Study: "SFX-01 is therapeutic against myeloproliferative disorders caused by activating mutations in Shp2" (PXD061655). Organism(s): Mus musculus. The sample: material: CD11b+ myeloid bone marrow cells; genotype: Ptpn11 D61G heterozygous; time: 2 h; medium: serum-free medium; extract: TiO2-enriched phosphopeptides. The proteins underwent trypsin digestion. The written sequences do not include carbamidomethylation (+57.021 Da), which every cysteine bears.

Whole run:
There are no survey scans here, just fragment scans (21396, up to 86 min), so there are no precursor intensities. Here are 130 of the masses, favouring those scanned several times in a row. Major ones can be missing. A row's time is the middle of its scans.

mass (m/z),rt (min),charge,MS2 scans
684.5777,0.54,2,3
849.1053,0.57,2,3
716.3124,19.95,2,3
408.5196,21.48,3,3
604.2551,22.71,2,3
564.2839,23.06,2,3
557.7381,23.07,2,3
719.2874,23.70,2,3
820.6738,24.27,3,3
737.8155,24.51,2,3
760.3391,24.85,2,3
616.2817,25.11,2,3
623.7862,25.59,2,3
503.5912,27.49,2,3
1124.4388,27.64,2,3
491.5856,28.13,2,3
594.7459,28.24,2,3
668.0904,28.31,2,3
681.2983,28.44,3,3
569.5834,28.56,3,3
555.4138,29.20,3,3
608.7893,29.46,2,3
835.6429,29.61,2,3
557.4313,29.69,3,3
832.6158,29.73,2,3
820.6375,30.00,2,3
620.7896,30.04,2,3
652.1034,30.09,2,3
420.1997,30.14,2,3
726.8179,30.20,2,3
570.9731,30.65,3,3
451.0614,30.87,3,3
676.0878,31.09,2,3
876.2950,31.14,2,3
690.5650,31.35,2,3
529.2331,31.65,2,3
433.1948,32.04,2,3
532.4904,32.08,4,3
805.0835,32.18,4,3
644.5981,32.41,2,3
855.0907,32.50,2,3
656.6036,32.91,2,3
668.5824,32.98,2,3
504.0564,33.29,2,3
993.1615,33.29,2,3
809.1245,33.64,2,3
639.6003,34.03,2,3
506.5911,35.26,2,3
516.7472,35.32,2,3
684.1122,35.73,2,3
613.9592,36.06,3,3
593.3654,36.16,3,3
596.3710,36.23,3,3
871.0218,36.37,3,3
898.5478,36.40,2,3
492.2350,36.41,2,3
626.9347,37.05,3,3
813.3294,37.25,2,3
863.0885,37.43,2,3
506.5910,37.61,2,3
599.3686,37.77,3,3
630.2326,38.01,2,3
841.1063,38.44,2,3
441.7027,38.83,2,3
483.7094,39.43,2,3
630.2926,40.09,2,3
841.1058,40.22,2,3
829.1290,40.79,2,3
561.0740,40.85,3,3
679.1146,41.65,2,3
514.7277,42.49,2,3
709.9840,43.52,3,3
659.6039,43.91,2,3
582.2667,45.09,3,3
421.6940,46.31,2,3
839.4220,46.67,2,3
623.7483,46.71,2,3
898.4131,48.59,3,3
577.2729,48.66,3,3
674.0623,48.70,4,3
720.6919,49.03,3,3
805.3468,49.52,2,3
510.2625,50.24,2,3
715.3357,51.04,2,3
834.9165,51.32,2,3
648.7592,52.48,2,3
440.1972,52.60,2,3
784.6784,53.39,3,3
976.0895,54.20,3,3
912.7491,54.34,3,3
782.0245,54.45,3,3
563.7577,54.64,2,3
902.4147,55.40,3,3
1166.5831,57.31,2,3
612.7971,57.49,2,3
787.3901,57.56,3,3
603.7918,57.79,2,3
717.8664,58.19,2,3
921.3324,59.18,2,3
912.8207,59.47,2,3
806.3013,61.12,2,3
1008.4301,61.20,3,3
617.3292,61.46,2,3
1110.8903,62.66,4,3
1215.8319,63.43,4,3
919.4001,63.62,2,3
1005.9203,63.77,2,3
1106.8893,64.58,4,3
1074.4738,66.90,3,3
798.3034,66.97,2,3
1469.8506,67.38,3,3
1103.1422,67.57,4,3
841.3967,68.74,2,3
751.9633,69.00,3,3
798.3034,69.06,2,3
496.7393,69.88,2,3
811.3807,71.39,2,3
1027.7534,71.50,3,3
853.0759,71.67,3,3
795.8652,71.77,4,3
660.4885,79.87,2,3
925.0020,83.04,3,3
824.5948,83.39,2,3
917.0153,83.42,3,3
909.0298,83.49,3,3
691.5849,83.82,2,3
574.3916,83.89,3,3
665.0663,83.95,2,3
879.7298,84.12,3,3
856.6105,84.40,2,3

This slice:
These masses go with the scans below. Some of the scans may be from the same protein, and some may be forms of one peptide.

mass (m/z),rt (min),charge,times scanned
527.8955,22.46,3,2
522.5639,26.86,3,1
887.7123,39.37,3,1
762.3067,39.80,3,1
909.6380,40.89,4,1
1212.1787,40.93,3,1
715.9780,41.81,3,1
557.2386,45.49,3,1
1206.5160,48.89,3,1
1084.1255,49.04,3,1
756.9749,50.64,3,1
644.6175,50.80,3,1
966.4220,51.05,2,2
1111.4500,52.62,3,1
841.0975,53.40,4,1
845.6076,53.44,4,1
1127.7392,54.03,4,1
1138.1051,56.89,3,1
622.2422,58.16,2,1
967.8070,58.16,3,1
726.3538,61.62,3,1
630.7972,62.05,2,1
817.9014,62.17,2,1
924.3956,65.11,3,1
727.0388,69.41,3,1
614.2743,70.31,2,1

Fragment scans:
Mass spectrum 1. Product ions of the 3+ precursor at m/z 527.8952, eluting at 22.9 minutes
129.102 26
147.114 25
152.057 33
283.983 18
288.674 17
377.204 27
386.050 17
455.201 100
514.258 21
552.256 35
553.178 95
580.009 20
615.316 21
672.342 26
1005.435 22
Top candidate: RNS[Phospho]DPM[Oxidation]IGTHTEK 0.99
Protein: SAM domain-containing protein SAMSN-1 (Samsn1, P57725)
Peak assignments:
b4-98	455.20
b4	553.18
b5-98	552.26
y3	377.20
y6	672.34
y1-18	129.10
y1	147.11
y4	514.26
y5	615.32

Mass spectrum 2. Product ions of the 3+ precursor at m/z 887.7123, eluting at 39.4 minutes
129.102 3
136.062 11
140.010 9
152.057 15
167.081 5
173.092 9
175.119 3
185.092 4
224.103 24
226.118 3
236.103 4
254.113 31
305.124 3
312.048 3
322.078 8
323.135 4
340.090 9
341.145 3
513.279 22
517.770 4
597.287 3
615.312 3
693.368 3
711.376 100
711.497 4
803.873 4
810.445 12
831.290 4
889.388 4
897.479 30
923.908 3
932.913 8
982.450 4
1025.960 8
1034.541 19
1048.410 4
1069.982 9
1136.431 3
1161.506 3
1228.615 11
Top candidate: ATS[Phospho]PSSSVSGDFDDGHHSVPTPGPSR 0.98
Protein: Protein polybromo-1 (Pbrm1, Q8BSQ9)
Peak assignments:
y7	711.38
y9	897.48
y5	513.28
y10	1034.54
y8	810.45
y12	1228.62
b3	340.09
b2	173.09
y18(2+)	932.91
y20(2+)	1025.96
b3-18	322.08
internal PS-18	167.08
y10(2+)	517.77
y17(2+)	889.39
internal PS	185.09
y19(2+)	982.45
y7-18	693.37
y23(2+)	1161.51
y18-18(2+)	923.91
y1	175.12

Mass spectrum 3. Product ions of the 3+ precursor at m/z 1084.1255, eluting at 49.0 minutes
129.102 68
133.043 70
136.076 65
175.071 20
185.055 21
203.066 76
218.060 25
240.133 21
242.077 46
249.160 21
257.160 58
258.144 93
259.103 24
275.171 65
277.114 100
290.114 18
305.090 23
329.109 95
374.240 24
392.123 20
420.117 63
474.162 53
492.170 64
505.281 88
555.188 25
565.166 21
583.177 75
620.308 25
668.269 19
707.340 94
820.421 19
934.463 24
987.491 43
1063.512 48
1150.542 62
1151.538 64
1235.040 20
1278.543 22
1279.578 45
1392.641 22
Top candidate: DSGCYISSENSDNGKEDLESENLSDMVQK 0.99
Protein: SAM domain-containing protein SAMSN-1 (Samsn1, P57725)
Peak assignments:
y6	707.34
y2-17	258.14
y4	505.28
b2	203.07
b5	583.18
immonium C(cam)	133.04
y1-18	129.10
y2	275.17
immonium Y	136.08
y10+i	1151.54
b4	420.12
y10	1150.54
y2-18	257.16
y9	1063.51
b3-18	242.08
y11	1279.58
a5	555.19
y5	620.31
internal GC	218.06
y3	374.24
y8	934.46
internal SGC	305.09
b5-18	565.17
b2-18	185.06
a4	392.12
a2	175.07
y7	820.42

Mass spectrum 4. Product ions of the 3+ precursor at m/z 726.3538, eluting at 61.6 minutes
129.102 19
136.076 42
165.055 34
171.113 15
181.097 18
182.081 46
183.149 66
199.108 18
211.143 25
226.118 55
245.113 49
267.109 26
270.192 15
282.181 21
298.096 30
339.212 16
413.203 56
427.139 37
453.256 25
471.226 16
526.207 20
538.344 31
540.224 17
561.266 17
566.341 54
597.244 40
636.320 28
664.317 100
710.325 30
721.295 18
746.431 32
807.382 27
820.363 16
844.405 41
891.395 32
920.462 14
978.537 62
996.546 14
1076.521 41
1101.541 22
Top candidate: RLS[Phospho]NLPTVDPIAVCHELY 0.99
Protein: Protein polybromo-1 (Pbrm1, Q8BSQ9)
Peak assignments:
b5	664.32
internal LP-28	183.15
b9-98	978.54
internal PTVD	413.20
b5-98	566.34
y1	182.08
immonium Y	136.08
b7-18	844.41
b9	1076.52
internal CHE	427.14
y7	891.40
internal CH	298.10
a5	636.32
internal HE	267.11
internal LP	211.14
b4-98	453.26
y9	1101.54
internal PIA	282.18
internal VCHE	526.21
y5	721.30
internal PT	199.11
internal PT-18	181.10
y4	561.27
internal CHEL	540.22
b3-98	339.21
y6	820.36
b2	270.19
internal AV	171.11

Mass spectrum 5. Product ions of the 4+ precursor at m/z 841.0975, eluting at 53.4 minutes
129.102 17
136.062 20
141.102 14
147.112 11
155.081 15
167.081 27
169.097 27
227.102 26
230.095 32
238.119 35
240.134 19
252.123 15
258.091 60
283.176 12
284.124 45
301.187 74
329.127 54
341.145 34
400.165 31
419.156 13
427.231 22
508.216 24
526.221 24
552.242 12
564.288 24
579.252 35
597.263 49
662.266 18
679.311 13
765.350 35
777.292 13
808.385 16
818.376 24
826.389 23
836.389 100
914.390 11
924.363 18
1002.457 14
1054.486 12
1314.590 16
Top candidate: GGPEGGAAPAAPCAAGSGPADTEMEEVFDHGS[Phospho]PGK 0.90
Protein: SWI/SNF-related matrix-associated actin-dependent regulator of chromatin subfamily A member 5 (Smarca5, Q91ZW3)
Peak assignments:
b11	836.39
y3	301.19
internal PC	258.09
internal APC	329.13
b8	597.26
internal GPE	284.12
b8-18	579.25
b10	765.35
b4	341.15
internal PC-28	230.10
internal AAPC	400.17
internal AP	169.10
internal PE	227.10
b11-18	818.38
b7	526.22
y6-98	564.29
b7-18	508.22
y8-98	826.39
y5-98	427.23
internal AAP	240.13
y8	924.36
y6	662.27
y1-18	129.10
internal GP	155.08
internal AP-28	141.10
y7	777.29
y7-98	679.31
y3-18	283.18
y10-98	1054.49
y1	147.11
y17-98(2+)	914.39

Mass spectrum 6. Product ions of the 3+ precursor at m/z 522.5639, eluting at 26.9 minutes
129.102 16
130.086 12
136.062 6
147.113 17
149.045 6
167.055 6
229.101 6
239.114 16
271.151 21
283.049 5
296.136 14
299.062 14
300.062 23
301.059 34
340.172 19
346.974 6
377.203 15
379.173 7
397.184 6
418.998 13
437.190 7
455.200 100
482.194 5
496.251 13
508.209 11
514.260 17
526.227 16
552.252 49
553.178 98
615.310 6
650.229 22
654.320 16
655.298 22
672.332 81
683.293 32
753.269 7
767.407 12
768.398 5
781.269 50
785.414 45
Relative to scan 1, this peptide measures about 15.99 Da lighter. Recurring here: scan 1's b4, y1, y3, y4, y5 and y6.
Top candidate: RNS[Phospho]DPMIGTHTEK 0.99
Protein: SAM domain-containing protein SAMSN-1 (Samsn1, P57725)
Peak assignments:
b4-98	455.20
b4	553.18
y6	672.33
b6	781.27
b5-98	552.25
y7	785.41
b6-98	683.29
b5	650.23
y6-17	655.30
b2	271.15
b3-98	340.17
y4	514.26
y1	147.11
y1-18	129.10
internal TH	239.11
y6-18	654.32
y3	377.20
internal GTH	296.14
y4-18	496.25
y7-18	767.41
y1-17	130.09
a6	753.27
internal PM	229.10
y5	615.31
internal GTHT	397.18

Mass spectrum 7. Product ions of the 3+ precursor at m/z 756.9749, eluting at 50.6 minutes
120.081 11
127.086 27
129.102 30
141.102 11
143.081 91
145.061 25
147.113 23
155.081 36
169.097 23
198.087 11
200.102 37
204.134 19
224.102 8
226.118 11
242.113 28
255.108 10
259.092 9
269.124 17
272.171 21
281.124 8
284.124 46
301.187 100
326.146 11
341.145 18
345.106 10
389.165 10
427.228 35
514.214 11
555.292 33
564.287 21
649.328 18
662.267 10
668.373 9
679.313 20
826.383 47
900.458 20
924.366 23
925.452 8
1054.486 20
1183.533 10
Relative to scan 5, the neutral mass is about 1092.46 Da lighter. Shared peaks include that scan's y1, y3, y6 and y8.
Top candidate: AAGSGPADTEMEEVFDHGS[Phospho]PGK 0.99
Protein: SWI/SNF-related matrix-associated actin-dependent regulator of chromatin subfamily A member 5 (Smarca5, Q91ZW3)
Peak assignments:
y3	301.19
b2	143.08
y8-98	826.38
internal PAD	284.12
b3	200.10
internal GP	155.08
y5-98	427.23
y1-18	129.10
internal SGP	242.11
internal GP-28	127.09
internal GS	145.06
y1	147.11
internal PA	169.10
y8	924.37
y6-98	564.29
y10-98	1054.49
y7-98	679.31
y2	204.13
internal GPAD	341.15
b4-18	269.12
internal PA-28	141.10
b5-18	326.15
internal GPA	226.12
internal PADTE	514.21
immonium F	120.08
y6	662.27
y11-98	1183.53
internal EE	259.09
y9-98	925.45
internal SGP-18	224.10

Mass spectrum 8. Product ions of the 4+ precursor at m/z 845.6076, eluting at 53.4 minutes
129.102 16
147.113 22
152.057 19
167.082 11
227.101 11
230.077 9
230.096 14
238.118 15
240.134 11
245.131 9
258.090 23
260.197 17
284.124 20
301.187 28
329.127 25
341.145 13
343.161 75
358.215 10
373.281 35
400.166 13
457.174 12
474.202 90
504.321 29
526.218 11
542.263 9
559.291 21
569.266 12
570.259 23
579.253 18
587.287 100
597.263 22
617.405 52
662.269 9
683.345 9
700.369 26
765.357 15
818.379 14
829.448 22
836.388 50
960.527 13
Top candidate: GGPEGGAAPAAPCAAGSGPADTEM[Oxidation]EEVFDHGS[Phospho]PGK selected as M+2 0.60
Protein: SWI/SNF-related matrix-associated actin-dependent regulator of chromatin subfamily A member 5 (Smarca5, Q91ZW3), if the peptide is right
Peak assignments:
b11	836.39
y3	301.19
internal APC	329.13
b8	597.26
y1	147.11
internal GPE	284.12
b8-18	579.25
y1-18	129.10
b10	765.36
b11-18	818.38
internal AAPC	400.17
b4	341.15
a8	569.27
b7	526.22
internal AAP	240.13
y6	662.27

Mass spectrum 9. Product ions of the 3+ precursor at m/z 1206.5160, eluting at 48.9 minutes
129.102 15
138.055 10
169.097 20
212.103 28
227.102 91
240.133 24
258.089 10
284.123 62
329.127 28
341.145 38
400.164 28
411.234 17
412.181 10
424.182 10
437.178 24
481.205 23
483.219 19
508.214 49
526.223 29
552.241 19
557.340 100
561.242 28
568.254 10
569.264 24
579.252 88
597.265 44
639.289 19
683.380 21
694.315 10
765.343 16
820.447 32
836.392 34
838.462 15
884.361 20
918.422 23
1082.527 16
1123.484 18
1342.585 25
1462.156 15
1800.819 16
Against scan 5, the neutral mass is about 256.17 Da heavier. Shared peaks include scan 5's b4, b7, b8, b10 and b11. Shifted by that mass: scan 5's y3 to 557.34 (y5 here), y6 to 918.42 (y8 here).
Top candidate: GGPEGGAAPAAPCAAGSGPADTEMEEVFDHGS[Phospho]PGKQK 0.90
Protein: SWI/SNF-related matrix-associated actin-dependent regulator of chromatin subfamily A member 5 (Smarca5, Q91ZW3)
Peak assignments:
y5	557.34
internal PE	227.10
b8-18	579.25
internal GPE	284.12
b7-18	508.21
b8	597.27
b4	341.15
b11	836.39
y8-98	820.45
b7	526.22
internal APC	329.13
b3	212.10
internal FDH	400.16
y26-98(2+)	1342.59
internal AAP	240.13
a8	569.26
b6-18	437.18
y8	918.42
y7-98	683.38
internal AP	169.10
internal PEGGAA	483.22
internal PGKQ	411.23
y16-98	1800.82
b10	765.34
y10-98	1082.53
y1-18	129.10
y29-98(2+)	1462.16
internal PEGGA	412.18
internal PC	258.09
b9	694.32
internal PAAPCA	568.25

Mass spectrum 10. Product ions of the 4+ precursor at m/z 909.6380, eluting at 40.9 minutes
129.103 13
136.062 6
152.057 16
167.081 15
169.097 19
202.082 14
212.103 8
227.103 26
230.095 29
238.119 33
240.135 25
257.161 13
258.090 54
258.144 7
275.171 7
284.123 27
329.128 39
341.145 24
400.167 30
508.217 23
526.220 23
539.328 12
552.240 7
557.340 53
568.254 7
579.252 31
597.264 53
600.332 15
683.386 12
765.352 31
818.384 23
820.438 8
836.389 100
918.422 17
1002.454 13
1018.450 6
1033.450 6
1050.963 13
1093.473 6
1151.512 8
Top candidate: GGPEGGAAPAAPCAAGSGPADTEM[Oxidation]EEVFDHGS[Phospho]PGKQK selected as M+2 0.90
Protein: SWI/SNF-related matrix-associated actin-dependent regulator of chromatin subfamily A member 5 (Smarca5, Q91ZW3)
Peak assignments:
b11	836.39
internal PC	258.09
b8	597.26
y5	557.34
internal APC	329.13
b8-18	579.25
b10	765.35
internal AAPC	400.17
internal PC-28	230.10
internal GPE	284.12
internal PE	227.10
internal AAP	240.14
b4	341.15
b7	526.22
b7-18	508.22
b11-18	818.38
internal AP	169.10
y8	918.42
internal GSG	202.08
y2-18	257.16
y1-18	129.10
y7-98	683.39
y8-98	820.44
b3	212.10
internal PAAPCA	568.25
y2	275.17
y2-17	258.14
b13	1093.47
y9	1033.45

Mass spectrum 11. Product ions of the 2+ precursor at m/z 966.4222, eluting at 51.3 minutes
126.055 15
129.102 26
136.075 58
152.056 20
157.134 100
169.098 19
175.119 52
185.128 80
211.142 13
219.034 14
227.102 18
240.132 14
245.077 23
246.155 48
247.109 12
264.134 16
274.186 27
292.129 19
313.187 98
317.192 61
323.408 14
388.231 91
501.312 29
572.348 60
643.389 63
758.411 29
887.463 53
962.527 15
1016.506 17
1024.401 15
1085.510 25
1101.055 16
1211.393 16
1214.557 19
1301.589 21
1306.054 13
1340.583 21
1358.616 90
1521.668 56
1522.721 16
Top candidate: ALQYGSES[Phospho]EEDAALAAAR 0.95
Protein: Protein polybromo-1 (Pbrm1, Q8BSQ9)
Peak assignments:
a2	157.13
b3	313.19
y4	388.23
y14-98	1358.62
b2	185.13
y7	643.39
y3	317.19
y6	572.35
immonium Y	136.08
y15-98	1521.67
y9	887.46
y1	175.12
y2	246.16
y8	758.41
y5	501.31
y11-98	1085.51
internal ED	245.08
y13-98	1301.59
internal QY	292.13
y12-98	1214.56
y10	1016.51
internal QY-28	264.13

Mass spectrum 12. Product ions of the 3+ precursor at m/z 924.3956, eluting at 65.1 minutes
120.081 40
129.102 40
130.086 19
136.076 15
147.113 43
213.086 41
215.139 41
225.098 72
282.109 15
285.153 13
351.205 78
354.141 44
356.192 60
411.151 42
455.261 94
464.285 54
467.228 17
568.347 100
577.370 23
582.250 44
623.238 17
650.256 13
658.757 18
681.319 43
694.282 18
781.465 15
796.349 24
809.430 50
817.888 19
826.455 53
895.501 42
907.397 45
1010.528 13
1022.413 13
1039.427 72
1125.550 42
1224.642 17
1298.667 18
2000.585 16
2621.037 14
Top candidate: SHELDVDENPDS[Phospho]EVDDNGFLLGFK 0.99
Protein: Trimethylguanosine synthase (Tgs1, Q923W1)
Peak assignments:
y3	351.21
b2	225.10
b9	1039.43
y4	464.29
b5	582.25
b3	354.14
b6	681.32
y1	147.11
y10	1125.55
y8	895.50
internal PD	213.09
y1-18	129.10
immonium F	120.08
b7	796.35
y5	577.37
y1-17	130.09
y15-98(2+)	817.89
y11	1224.64
b4	467.23
y7	781.47
y9	1010.53
b9-17	1022.41

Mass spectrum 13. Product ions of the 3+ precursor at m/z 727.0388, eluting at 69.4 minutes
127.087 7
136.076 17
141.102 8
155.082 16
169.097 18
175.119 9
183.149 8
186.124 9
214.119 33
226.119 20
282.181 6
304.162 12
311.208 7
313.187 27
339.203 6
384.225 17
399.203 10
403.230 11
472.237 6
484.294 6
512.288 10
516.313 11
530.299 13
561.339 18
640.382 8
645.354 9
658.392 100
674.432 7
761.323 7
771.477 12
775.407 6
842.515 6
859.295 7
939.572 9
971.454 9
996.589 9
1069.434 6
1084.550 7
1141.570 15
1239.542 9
Top candidate: no reliable match

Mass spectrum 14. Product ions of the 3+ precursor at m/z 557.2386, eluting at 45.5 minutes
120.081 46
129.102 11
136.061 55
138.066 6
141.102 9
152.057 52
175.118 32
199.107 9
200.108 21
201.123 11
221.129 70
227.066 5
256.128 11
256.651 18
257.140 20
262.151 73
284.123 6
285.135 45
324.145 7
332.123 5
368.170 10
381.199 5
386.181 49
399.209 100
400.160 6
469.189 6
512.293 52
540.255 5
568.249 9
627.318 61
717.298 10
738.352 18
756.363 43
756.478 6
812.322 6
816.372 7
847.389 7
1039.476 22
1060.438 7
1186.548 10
Top candidate: TFHFDS[Phospho]VEDIHSR 0.99
Protein: Leukocyte elastase inhibitor A (Serpinb1a, Q9D154)
Peak assignments:
y3	399.21
y2	262.15
a2	221.13
y5	627.32
y4	512.29
b3	386.18
immonium F	120.08
internal FH	285.14
y6	756.36
y1	175.12
y9-98	1039.48
y3(2+)	200.11
internal FH-28	257.14
y6-18	738.35
y4(2+)	256.65
b6-98	717.30
y10-98	1186.55
b3-18	368.17
b7-98	816.37
b9-98	1060.44
internal HFD	400.16
y3-18	381.20

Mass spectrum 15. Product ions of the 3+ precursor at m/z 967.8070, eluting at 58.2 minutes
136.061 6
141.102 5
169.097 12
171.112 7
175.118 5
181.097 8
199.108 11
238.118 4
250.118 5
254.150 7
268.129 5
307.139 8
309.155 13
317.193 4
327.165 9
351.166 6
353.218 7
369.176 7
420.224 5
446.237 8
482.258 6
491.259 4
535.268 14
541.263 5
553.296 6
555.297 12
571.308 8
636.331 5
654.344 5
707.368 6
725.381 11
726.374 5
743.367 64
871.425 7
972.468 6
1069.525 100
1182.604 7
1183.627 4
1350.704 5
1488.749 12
Top candidate: TAPTSTIAPGVVMASS[Phospho]PALPTQPAEEAAR 0.60; or TAPTSTIAPGVVMAS[Phospho]SPALPTQPAEEAAR 0.15; or TAPTS[Phospho]TIAPGVVMASSPALPTQPAEEAAR 0.05
Same sequence; the site is what is uncertain.
Protein: Cyclic AMP-responsive element-binding protein 1 (Creb1, Q01147), if the peptide is right
Peak assignments (top candidate):
y10	1069.53
y7	743.37
y10(2+)	535.27
internal PTQ-18	309.16
internal PGVVMA	555.30
internal AP	169.10
b8-18	725.38
internal PT	199.11
internal PTQ	327.17
internal PT-18	181.10
y4	446.24
internal PTSTIA	571.31
internal PGV	254.15
internal PT-28	171.11
y8	871.43
internal PGVV	353.22
y11	1182.60
y9	972.47
y13	1350.70
y1	175.12
internal AP-28	141.10
b7-18	654.34
b6-18	541.26
y3	317.19

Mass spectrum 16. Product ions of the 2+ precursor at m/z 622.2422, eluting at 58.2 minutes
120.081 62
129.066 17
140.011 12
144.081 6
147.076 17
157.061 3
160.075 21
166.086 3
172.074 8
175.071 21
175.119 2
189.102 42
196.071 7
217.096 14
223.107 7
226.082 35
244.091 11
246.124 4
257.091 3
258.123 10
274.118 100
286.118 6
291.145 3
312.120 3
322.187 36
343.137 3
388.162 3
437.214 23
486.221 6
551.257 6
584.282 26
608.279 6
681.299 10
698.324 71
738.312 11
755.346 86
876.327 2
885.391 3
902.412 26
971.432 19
Top candidate: SSS[Phospho]FGNFDRF 0.99
Protein: SAM domain-containing protein SAMSN-1 (Samsn1, P57725)
Peak assignments:
y6	755.35
y5	698.32
immonium F	120.08
y2	322.19
y4	584.28
y7	902.41
y3	437.21
b2	175.07
y8-98	971.43
a2	147.08
y6-17	738.31
b3-98	244.09
y5-17	681.30
y8-98(2+)	486.22
y1	166.09
y7-17	885.39
b2-18	157.06

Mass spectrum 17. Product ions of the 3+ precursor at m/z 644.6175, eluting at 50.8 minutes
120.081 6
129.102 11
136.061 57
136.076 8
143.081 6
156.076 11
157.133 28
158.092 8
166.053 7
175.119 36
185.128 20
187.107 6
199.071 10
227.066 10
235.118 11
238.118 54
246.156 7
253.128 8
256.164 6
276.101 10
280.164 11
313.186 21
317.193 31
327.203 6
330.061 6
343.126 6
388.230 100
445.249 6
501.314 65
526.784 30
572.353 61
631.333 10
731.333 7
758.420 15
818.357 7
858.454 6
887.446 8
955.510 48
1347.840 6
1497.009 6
Same neutral mass as scan 11, at another charge. A modification may sit on another residue here, which would move the fragments between the two sites. Shared peaks include scan 11's b3, y1, y2, y3, y4, y5, y6 and y8.
Top candidate: ALQYGS[Phospho]ESEEDAALAAAR 0.60; or ALQYGSES[Phospho]EEDAALAAAR 0.40
Same sequence; the site is what is uncertain.
Protein: Protein polybromo-1 (Pbrm1, Q8BSQ9)
Peak assignments (top candidate):
y4	388.23
y5	501.31
y6	572.35
y1	175.12
y3	317.19
a2	157.13
b3	313.19
b2	185.13
y8	758.42
y1-17	158.09
immonium Y	136.08
y2	246.16
b7-98	731.33
internal AAL	256.16
internal AA	143.08
internal AALA	327.20

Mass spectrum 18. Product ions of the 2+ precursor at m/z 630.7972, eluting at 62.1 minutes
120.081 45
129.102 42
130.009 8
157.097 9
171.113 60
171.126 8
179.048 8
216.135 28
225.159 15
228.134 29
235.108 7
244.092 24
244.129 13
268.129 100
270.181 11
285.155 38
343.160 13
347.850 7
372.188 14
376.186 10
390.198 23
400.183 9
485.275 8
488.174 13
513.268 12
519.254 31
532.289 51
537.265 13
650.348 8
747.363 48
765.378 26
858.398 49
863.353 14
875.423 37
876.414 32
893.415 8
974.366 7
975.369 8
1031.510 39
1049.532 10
Top candidate: LGVQDLFSSS[Phospho]K 0.70; or LGVQDLFS[Phospho]SSK 0.15; or LGVQDLFSS[Phospho]SK 0.15
Same sequence; the site is what is uncertain.
Protein: Leukocyte elastase inhibitor A (Serpinb1a, Q9D154) (or a close relative)
Peak assignments (top candidate):
b2	171.11
immonium F	120.08
y1-18	129.10
internal GVQ	285.16
y2-98	216.14
y7-98	765.38
y4-98	390.20
y7	863.35
internal VQD	343.16
y5-98	537.27
y4	488.17
b5	513.27
b3	270.18
internal DLF	376.19
y10-98	1049.53
internal GVQD	400.18
y6-98	650.35
a5	485.28

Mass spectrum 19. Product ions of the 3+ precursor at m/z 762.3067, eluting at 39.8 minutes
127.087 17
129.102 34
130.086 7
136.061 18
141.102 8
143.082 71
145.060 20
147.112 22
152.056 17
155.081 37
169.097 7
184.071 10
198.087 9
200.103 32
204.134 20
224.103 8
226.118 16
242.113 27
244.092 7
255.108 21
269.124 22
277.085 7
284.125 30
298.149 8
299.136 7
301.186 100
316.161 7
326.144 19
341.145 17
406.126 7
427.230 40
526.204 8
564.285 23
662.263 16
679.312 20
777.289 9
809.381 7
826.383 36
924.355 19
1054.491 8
Relative to scan 7, the neutral mass is about 16.00 Da heavier. Recurring here: that scan's b2, b3, y1, y2, y3, y6 and y8.
Top candidate: AAGSGPADTEM[Oxidation]EEVFDHGS[Phospho]PGK 0.90
Protein: SWI/SNF-related matrix-associated actin-dependent regulator of chromatin subfamily A member 5 (Smarca5, Q91ZW3)
Peak assignments:
y3	301.19
b2	143.08
y5-98	427.23
internal GP	155.08
y8-98	826.38
y1-18	129.10
b3	200.10
internal PAD	284.13
internal SGP	242.11
y6-98	564.29
b4-18	269.12
y1	147.11
y2	204.13
internal GS	145.06
y7-98	679.31
b5-18	326.14
y8	924.36
internal GP-28	127.09
internal GPAD	341.15
y6	662.26
internal GPA	226.12
y7	777.29
internal SGP-18	224.10
y10-98	1054.49
internal PA-28	141.10
y1-17	130.09
internal GSGP	299.14
internal EM[Oxidation]	277.09
internal EM[Oxidation]E	406.13
internal PA	169.10

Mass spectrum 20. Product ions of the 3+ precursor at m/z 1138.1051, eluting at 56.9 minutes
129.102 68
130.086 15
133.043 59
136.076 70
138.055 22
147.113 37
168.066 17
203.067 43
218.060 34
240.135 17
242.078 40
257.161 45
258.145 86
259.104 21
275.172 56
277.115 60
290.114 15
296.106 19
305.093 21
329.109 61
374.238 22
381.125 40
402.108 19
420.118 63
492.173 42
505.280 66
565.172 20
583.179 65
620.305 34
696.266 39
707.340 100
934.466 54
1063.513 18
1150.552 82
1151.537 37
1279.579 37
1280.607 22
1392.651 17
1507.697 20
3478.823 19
Top candidate: DSGCYISS[Phospho]ENS[Phospho]DNGKEDLESENLSDMVQK selected as M+2 0.60; or DSGCYIS[Phospho]SENS[Phospho]DNGKEDLESENLSDMVQK selected as M+2 0.20; or DSGCYIS[Phospho]S[Phospho]ENSDNGKEDLESENLSDMVQK selected as M+2 0.15
Same sequence; the site is what is uncertain.
Protein: SAM domain-containing protein SAMSN-1 (Samsn1, P57725)
Peak assignments (top candidate):
y6	707.34
y2-17	258.15
y10	1150.55
immonium Y	136.08
y1-18	129.10
y4	505.28
b5	583.18
b4	420.12
immonium C(cam)	133.04
y2	275.17
y8	934.47
y2-18	257.16
b2	203.07
b3-18	242.08
internal GCY	381.13
b6	696.27
y1	147.11
y11	1279.58
internal GC	218.06
y5	620.31
y3	374.24
internal SGC	305.09
y13	1507.70
b5-18	565.17
b4-18	402.11
y9	1063.51
y12	1392.65
y1-17	130.09

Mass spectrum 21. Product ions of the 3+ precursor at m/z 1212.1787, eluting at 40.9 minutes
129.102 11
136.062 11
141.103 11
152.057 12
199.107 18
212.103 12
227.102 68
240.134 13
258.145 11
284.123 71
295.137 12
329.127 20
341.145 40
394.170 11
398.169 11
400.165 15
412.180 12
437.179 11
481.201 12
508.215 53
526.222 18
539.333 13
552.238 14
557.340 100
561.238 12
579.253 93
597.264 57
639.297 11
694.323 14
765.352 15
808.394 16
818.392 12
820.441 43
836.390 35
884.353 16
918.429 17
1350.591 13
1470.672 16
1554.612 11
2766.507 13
Top candidate: GGPEGGAAPAAPCAAGSGPADTEM[Oxidation]EEVFDHGS[Phospho]PGKQK selected as M+1 0.90
Protein: SWI/SNF-related matrix-associated actin-dependent regulator of chromatin subfamily A member 5 (Smarca5, Q91ZW3)
Peak assignments:
y5	557.34
b8-18	579.25
internal GPE	284.12
internal PE	227.10
b8	597.26
b7-18	508.22
y8-98	820.44
b4	341.15
b11	836.39
internal APC	329.13
b7	526.22
internal PE-28	199.11
y8	918.43
a11	808.39
internal AAPC	400.17
b10	765.35
b9	694.32
internal AAP	240.13
y26-98(2+)	1350.59
b3	212.10
b11-18	818.39
b5	398.17
y2-17	258.15
y1-18	129.10
b6-18	437.18

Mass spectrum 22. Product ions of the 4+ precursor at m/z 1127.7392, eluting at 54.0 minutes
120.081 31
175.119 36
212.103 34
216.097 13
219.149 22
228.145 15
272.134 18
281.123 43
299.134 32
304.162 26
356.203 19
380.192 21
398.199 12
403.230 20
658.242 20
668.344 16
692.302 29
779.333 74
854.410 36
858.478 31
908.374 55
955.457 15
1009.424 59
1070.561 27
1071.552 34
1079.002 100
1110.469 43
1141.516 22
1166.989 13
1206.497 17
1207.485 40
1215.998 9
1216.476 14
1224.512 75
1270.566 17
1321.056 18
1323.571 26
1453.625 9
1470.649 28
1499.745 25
Top candidate: ARQPSQADTGEEDS[Phospho]DEDYEKVPLPNSVFVNTTESCEVER 0.98
Protein: SH3 domain-binding protein 2 (Sh3bp2, Q06649)
Peak assignments:
y10	1224.51
y6	779.33
y8	1009.42
y7	908.37
internal PNS-18	281.12
y9	1110.47
y10-17	1207.49
b8	854.41
y1	175.12
internal PN	212.10
internal PNS	299.13
immonium F	120.08
y5	692.30
y12	1470.65
y2	304.16
y11	1323.57
b11	1141.52
y3	403.23
b3	356.20
b23(2+)	1321.06
b12	1270.57
y10-18	1206.50
b6	668.34
b9	955.46
b2	228.15
internal SQ	216.10
b21-98(2+)	1166.99
y12-17	1453.63

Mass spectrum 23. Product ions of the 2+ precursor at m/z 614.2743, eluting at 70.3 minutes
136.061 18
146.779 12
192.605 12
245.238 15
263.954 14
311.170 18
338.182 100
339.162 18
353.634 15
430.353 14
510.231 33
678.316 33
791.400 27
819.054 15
Top candidate: [Gln->pyro-Glu]-QNLLS[Phospho]VGDYR 0.90
Protein: SWI/SNF-related matrix-associated actin-dependent regulator of chromatin subfamily A member 5 (Smarca5, Q91ZW3)
Peak assignments:
y2	338.18
y6-98	678.32
y4	510.23
y7-98	791.40
a3	311.17
b3	339.16

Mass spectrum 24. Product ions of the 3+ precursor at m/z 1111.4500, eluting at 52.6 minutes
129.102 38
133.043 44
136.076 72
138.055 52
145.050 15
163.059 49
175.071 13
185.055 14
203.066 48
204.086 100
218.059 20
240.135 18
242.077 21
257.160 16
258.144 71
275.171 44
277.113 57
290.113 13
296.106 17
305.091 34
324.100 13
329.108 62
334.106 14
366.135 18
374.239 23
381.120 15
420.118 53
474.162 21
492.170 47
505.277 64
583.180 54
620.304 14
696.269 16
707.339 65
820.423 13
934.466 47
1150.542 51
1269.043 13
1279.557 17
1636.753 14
Top candidate: DSGCYISS[Phospho]ENSDNGKEDLESENLSDMVQK selected as M+2 0.35; or DSGCYISSENS[Phospho]DNGKEDLESENLSDMVQK selected as M+2 0.30; or DSGCYIS[Phospho]SENSDNGKEDLESENLSDMVQK selected as M+2 0.25
Same sequence; the site is what is uncertain.
Protein: SAM domain-containing protein SAMSN-1 (Samsn1, P57725)
Peak assignments (top candidate):
immonium Y	136.08
y2-17	258.14
y6	707.34
y4	505.28
b5	583.18
b4	420.12
y10	1150.54
b2	203.07
y8	934.47
immonium C(cam)	133.04
y2	275.17
y1-18	129.10
internal SGC	305.09
y3	374.24
b3-18	242.08
internal GC	218.06
internal CY-28	296.11
y2-18	257.16
b6	696.27
internal GCY	381.12
b2-18	185.06
y5	620.30
internal SDM	334.11
y23-98(2+)	1269.04
y7	820.42
a2	175.07
internal CY	324.10

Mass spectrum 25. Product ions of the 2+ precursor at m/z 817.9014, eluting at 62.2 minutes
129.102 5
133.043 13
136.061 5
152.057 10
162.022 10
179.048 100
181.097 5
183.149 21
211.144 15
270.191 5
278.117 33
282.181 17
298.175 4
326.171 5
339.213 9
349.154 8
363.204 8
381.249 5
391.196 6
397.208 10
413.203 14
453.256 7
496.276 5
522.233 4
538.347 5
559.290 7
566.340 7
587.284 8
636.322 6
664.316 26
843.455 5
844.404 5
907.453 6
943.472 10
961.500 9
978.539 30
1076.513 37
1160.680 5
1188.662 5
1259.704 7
Compared with scan 4, this peptide measures about 542.25 Da lighter. Recurring here: scan 4's b2, b5 and b9. Moved by the same mass: scan 4's y5 to 179.05 (y1 here), y6 to 278.12 (y2 here), y7 to 349.15 (y3 here), y9 to 559.29 (y5 here).
Top candidate: RLS[Phospho]NLPTVDPIAVC 0.99
Protein: Protein polybromo-1 (Pbrm1, Q8BSQ9)
Peak assignments:
y1	179.05
b9	1076.51
y2	278.12
b9-98	978.54
b5	664.32
internal LP-28	183.15
internal PIA	282.18
internal LP	211.14
internal PTVD	413.20
immonium C(cam)	133.04
internal DPIA	397.21
b8-18	943.47
b3-98	339.21
y3	349.15
b10(2+)	587.28
b5-98	566.34
y5	559.29
b12-98	1259.70
b4-98	453.26
a5	636.32
b2	270.19
internal PIAV	381.25
internal DPI	326.17
b11-98	1188.66
b7-18	844.40
internal PTV	298.18

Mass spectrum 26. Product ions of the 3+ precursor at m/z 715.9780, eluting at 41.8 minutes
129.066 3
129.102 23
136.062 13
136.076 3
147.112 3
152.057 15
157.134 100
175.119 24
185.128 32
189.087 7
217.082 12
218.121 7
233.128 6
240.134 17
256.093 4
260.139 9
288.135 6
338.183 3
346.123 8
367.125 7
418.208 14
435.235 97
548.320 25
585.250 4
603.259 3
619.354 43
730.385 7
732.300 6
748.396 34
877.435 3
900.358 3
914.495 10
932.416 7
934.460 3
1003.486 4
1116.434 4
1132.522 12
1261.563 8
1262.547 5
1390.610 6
Top candidate: ALSEEKEEES[Phospho]GEEALPYR 0.95
Protein: SAM domain-containing protein SAMSN-1 (Samsn1, P57725)
Peak assignments:
a2	157.13
y3	435.24
y5	619.35
y6	748.40
b2	185.13
y4	548.32
y1	175.12
y3-17	418.21
y10-98	1132.52
internal SE	217.08
internal SEE	346.12
y11-98	1261.56
y16-98(2+)	932.42
internal SE-28	189.09
y3(2+)	218.12
y6-18	730.39
y12-98	1390.61
y9-98	1003.49
y2	338.18
y7	877.44
y8	934.46
immonium Y	136.08

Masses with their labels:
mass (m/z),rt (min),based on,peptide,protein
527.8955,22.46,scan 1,RNS[Phospho]DPM[Oxidation]IGTHTEK,Samsn1
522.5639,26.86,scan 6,RNS[Phospho]DPMIGTHTEK,Samsn1
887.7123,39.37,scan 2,ATS[Phospho]PSSSVSGDFDDGHHSVPTPGPSR,Pbrm1
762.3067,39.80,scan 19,AAGSGPADTEM[Oxidation]EEVFDHGS[Phospho]PGK,Smarca5
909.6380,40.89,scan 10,GGPEGGAAPAAPCAAGSGPADTEM[Oxidation]EEVFDHGS[Phospho]PGKQK selected as M+2,Smarca5
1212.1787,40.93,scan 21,GGPEGGAAPAAPCAAGSGPADTEM[Oxidation]EEVFDHGS[Phospho]PGKQK selected as M+1,Smarca5
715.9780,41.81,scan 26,ALSEEKEEES[Phospho]GEEALPYR,Samsn1
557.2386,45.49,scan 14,TFHFDS[Phospho]VEDIHSR,Serpinb1a
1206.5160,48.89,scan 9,GGPEGGAAPAAPCAAGSGPADTEMEEVFDHGS[Phospho]PGKQK,Smarca5
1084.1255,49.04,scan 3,DSGCYISSENSDNGKEDLESENLSDMVQK,Samsn1
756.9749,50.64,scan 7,AAGSGPADTEMEEVFDHGS[Phospho]PGK,Smarca5
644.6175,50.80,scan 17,ALQYGS[Phospho]ESEEDAALAAAR (site uncertain),Pbrm1
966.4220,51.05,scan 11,ALQYGSES[Phospho]EEDAALAAAR,Pbrm1
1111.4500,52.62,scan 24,DSGCYISS[Phospho]ENSDNGKEDLESENLSDMVQK selected as M+2 (site uncertain),Samsn1
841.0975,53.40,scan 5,GGPEGGAAPAAPCAAGSGPADTEMEEVFDHGS[Phospho]PGK,Smarca5
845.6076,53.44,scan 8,GGPEGGAAPAAPCAAGSGPADTEM[Oxidation]EEVFDHGS[Phospho]PGK selected as M+2 (uncertain),"Smarca5, if the peptide is right"
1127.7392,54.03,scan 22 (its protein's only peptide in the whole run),ARQPSQADTGEEDS[Phospho]DEDYEKVPLPNSVFVNTTESCEVER,Sh3bp2 (rests on one peptide)
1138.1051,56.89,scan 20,DSGCYISS[Phospho]ENS[Phospho]DNGKEDLESENLSDMVQK selected as M+2 (site uncertain),Samsn1
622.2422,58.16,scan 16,SSS[Phospho]FGNFDRF,Samsn1
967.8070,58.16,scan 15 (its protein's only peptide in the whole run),TAPTSTIAPGVVMASS[Phospho]PALPTQPAEEAAR (uncertain),"Creb1, if the peptide is right (rests on one peptide)"
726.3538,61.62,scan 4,RLS[Phospho]NLPTVDPIAVCHELY,Pbrm1
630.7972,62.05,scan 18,LGVQDLFSSS[Phospho]K (site uncertain),Serpinb1a (or a close relative)
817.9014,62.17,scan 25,RLS[Phospho]NLPTVDPIAVC,Pbrm1
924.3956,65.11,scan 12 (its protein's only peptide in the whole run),SHELDVDENPDS[Phospho]EVDDNGFLLGFK,Tgs1 (rests on one peptide)
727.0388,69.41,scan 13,unlabelled,-
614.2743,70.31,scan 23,[Gln->pyro-Glu]-QNLLS[Phospho]VGDYR,Smarca5

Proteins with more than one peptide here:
- Scans 1, 3, 6, 16, 20, 24 and 26: 4 peptides of SAM domain-containing protein SAMSN-1 (Samsn1, P57725). These scans cover residues 21-30, 88-117 and 336-364 of its 372 residues.
- Scans 2, 4, 11, 17 and 25: 4 peptides of Protein polybromo-1 (Pbrm1, Q8BSQ9). These scans cover residues 8-33, 37-54 and 348-365 of its 1634 residues.
- Scans 5, 7, 9, 10, 19, 21 and 23: 4 peptides of SWI/SNF-related matrix-associated actin-dependent regulator of chromatin subfamily A member 5 (Smarca5, Q91ZW3). These scans cover residues 34-70 and 132-141 of its 1051 residues. Scan 8 may belong here too.
- Scans 14 and 18: 2 peptides of Leukocyte elastase inhibitor A (Serpinb1a, Q9D154). These scans cover residues 57-69 and 291-301 of its 379 residues. 1 of the peptides could also come from a close relative.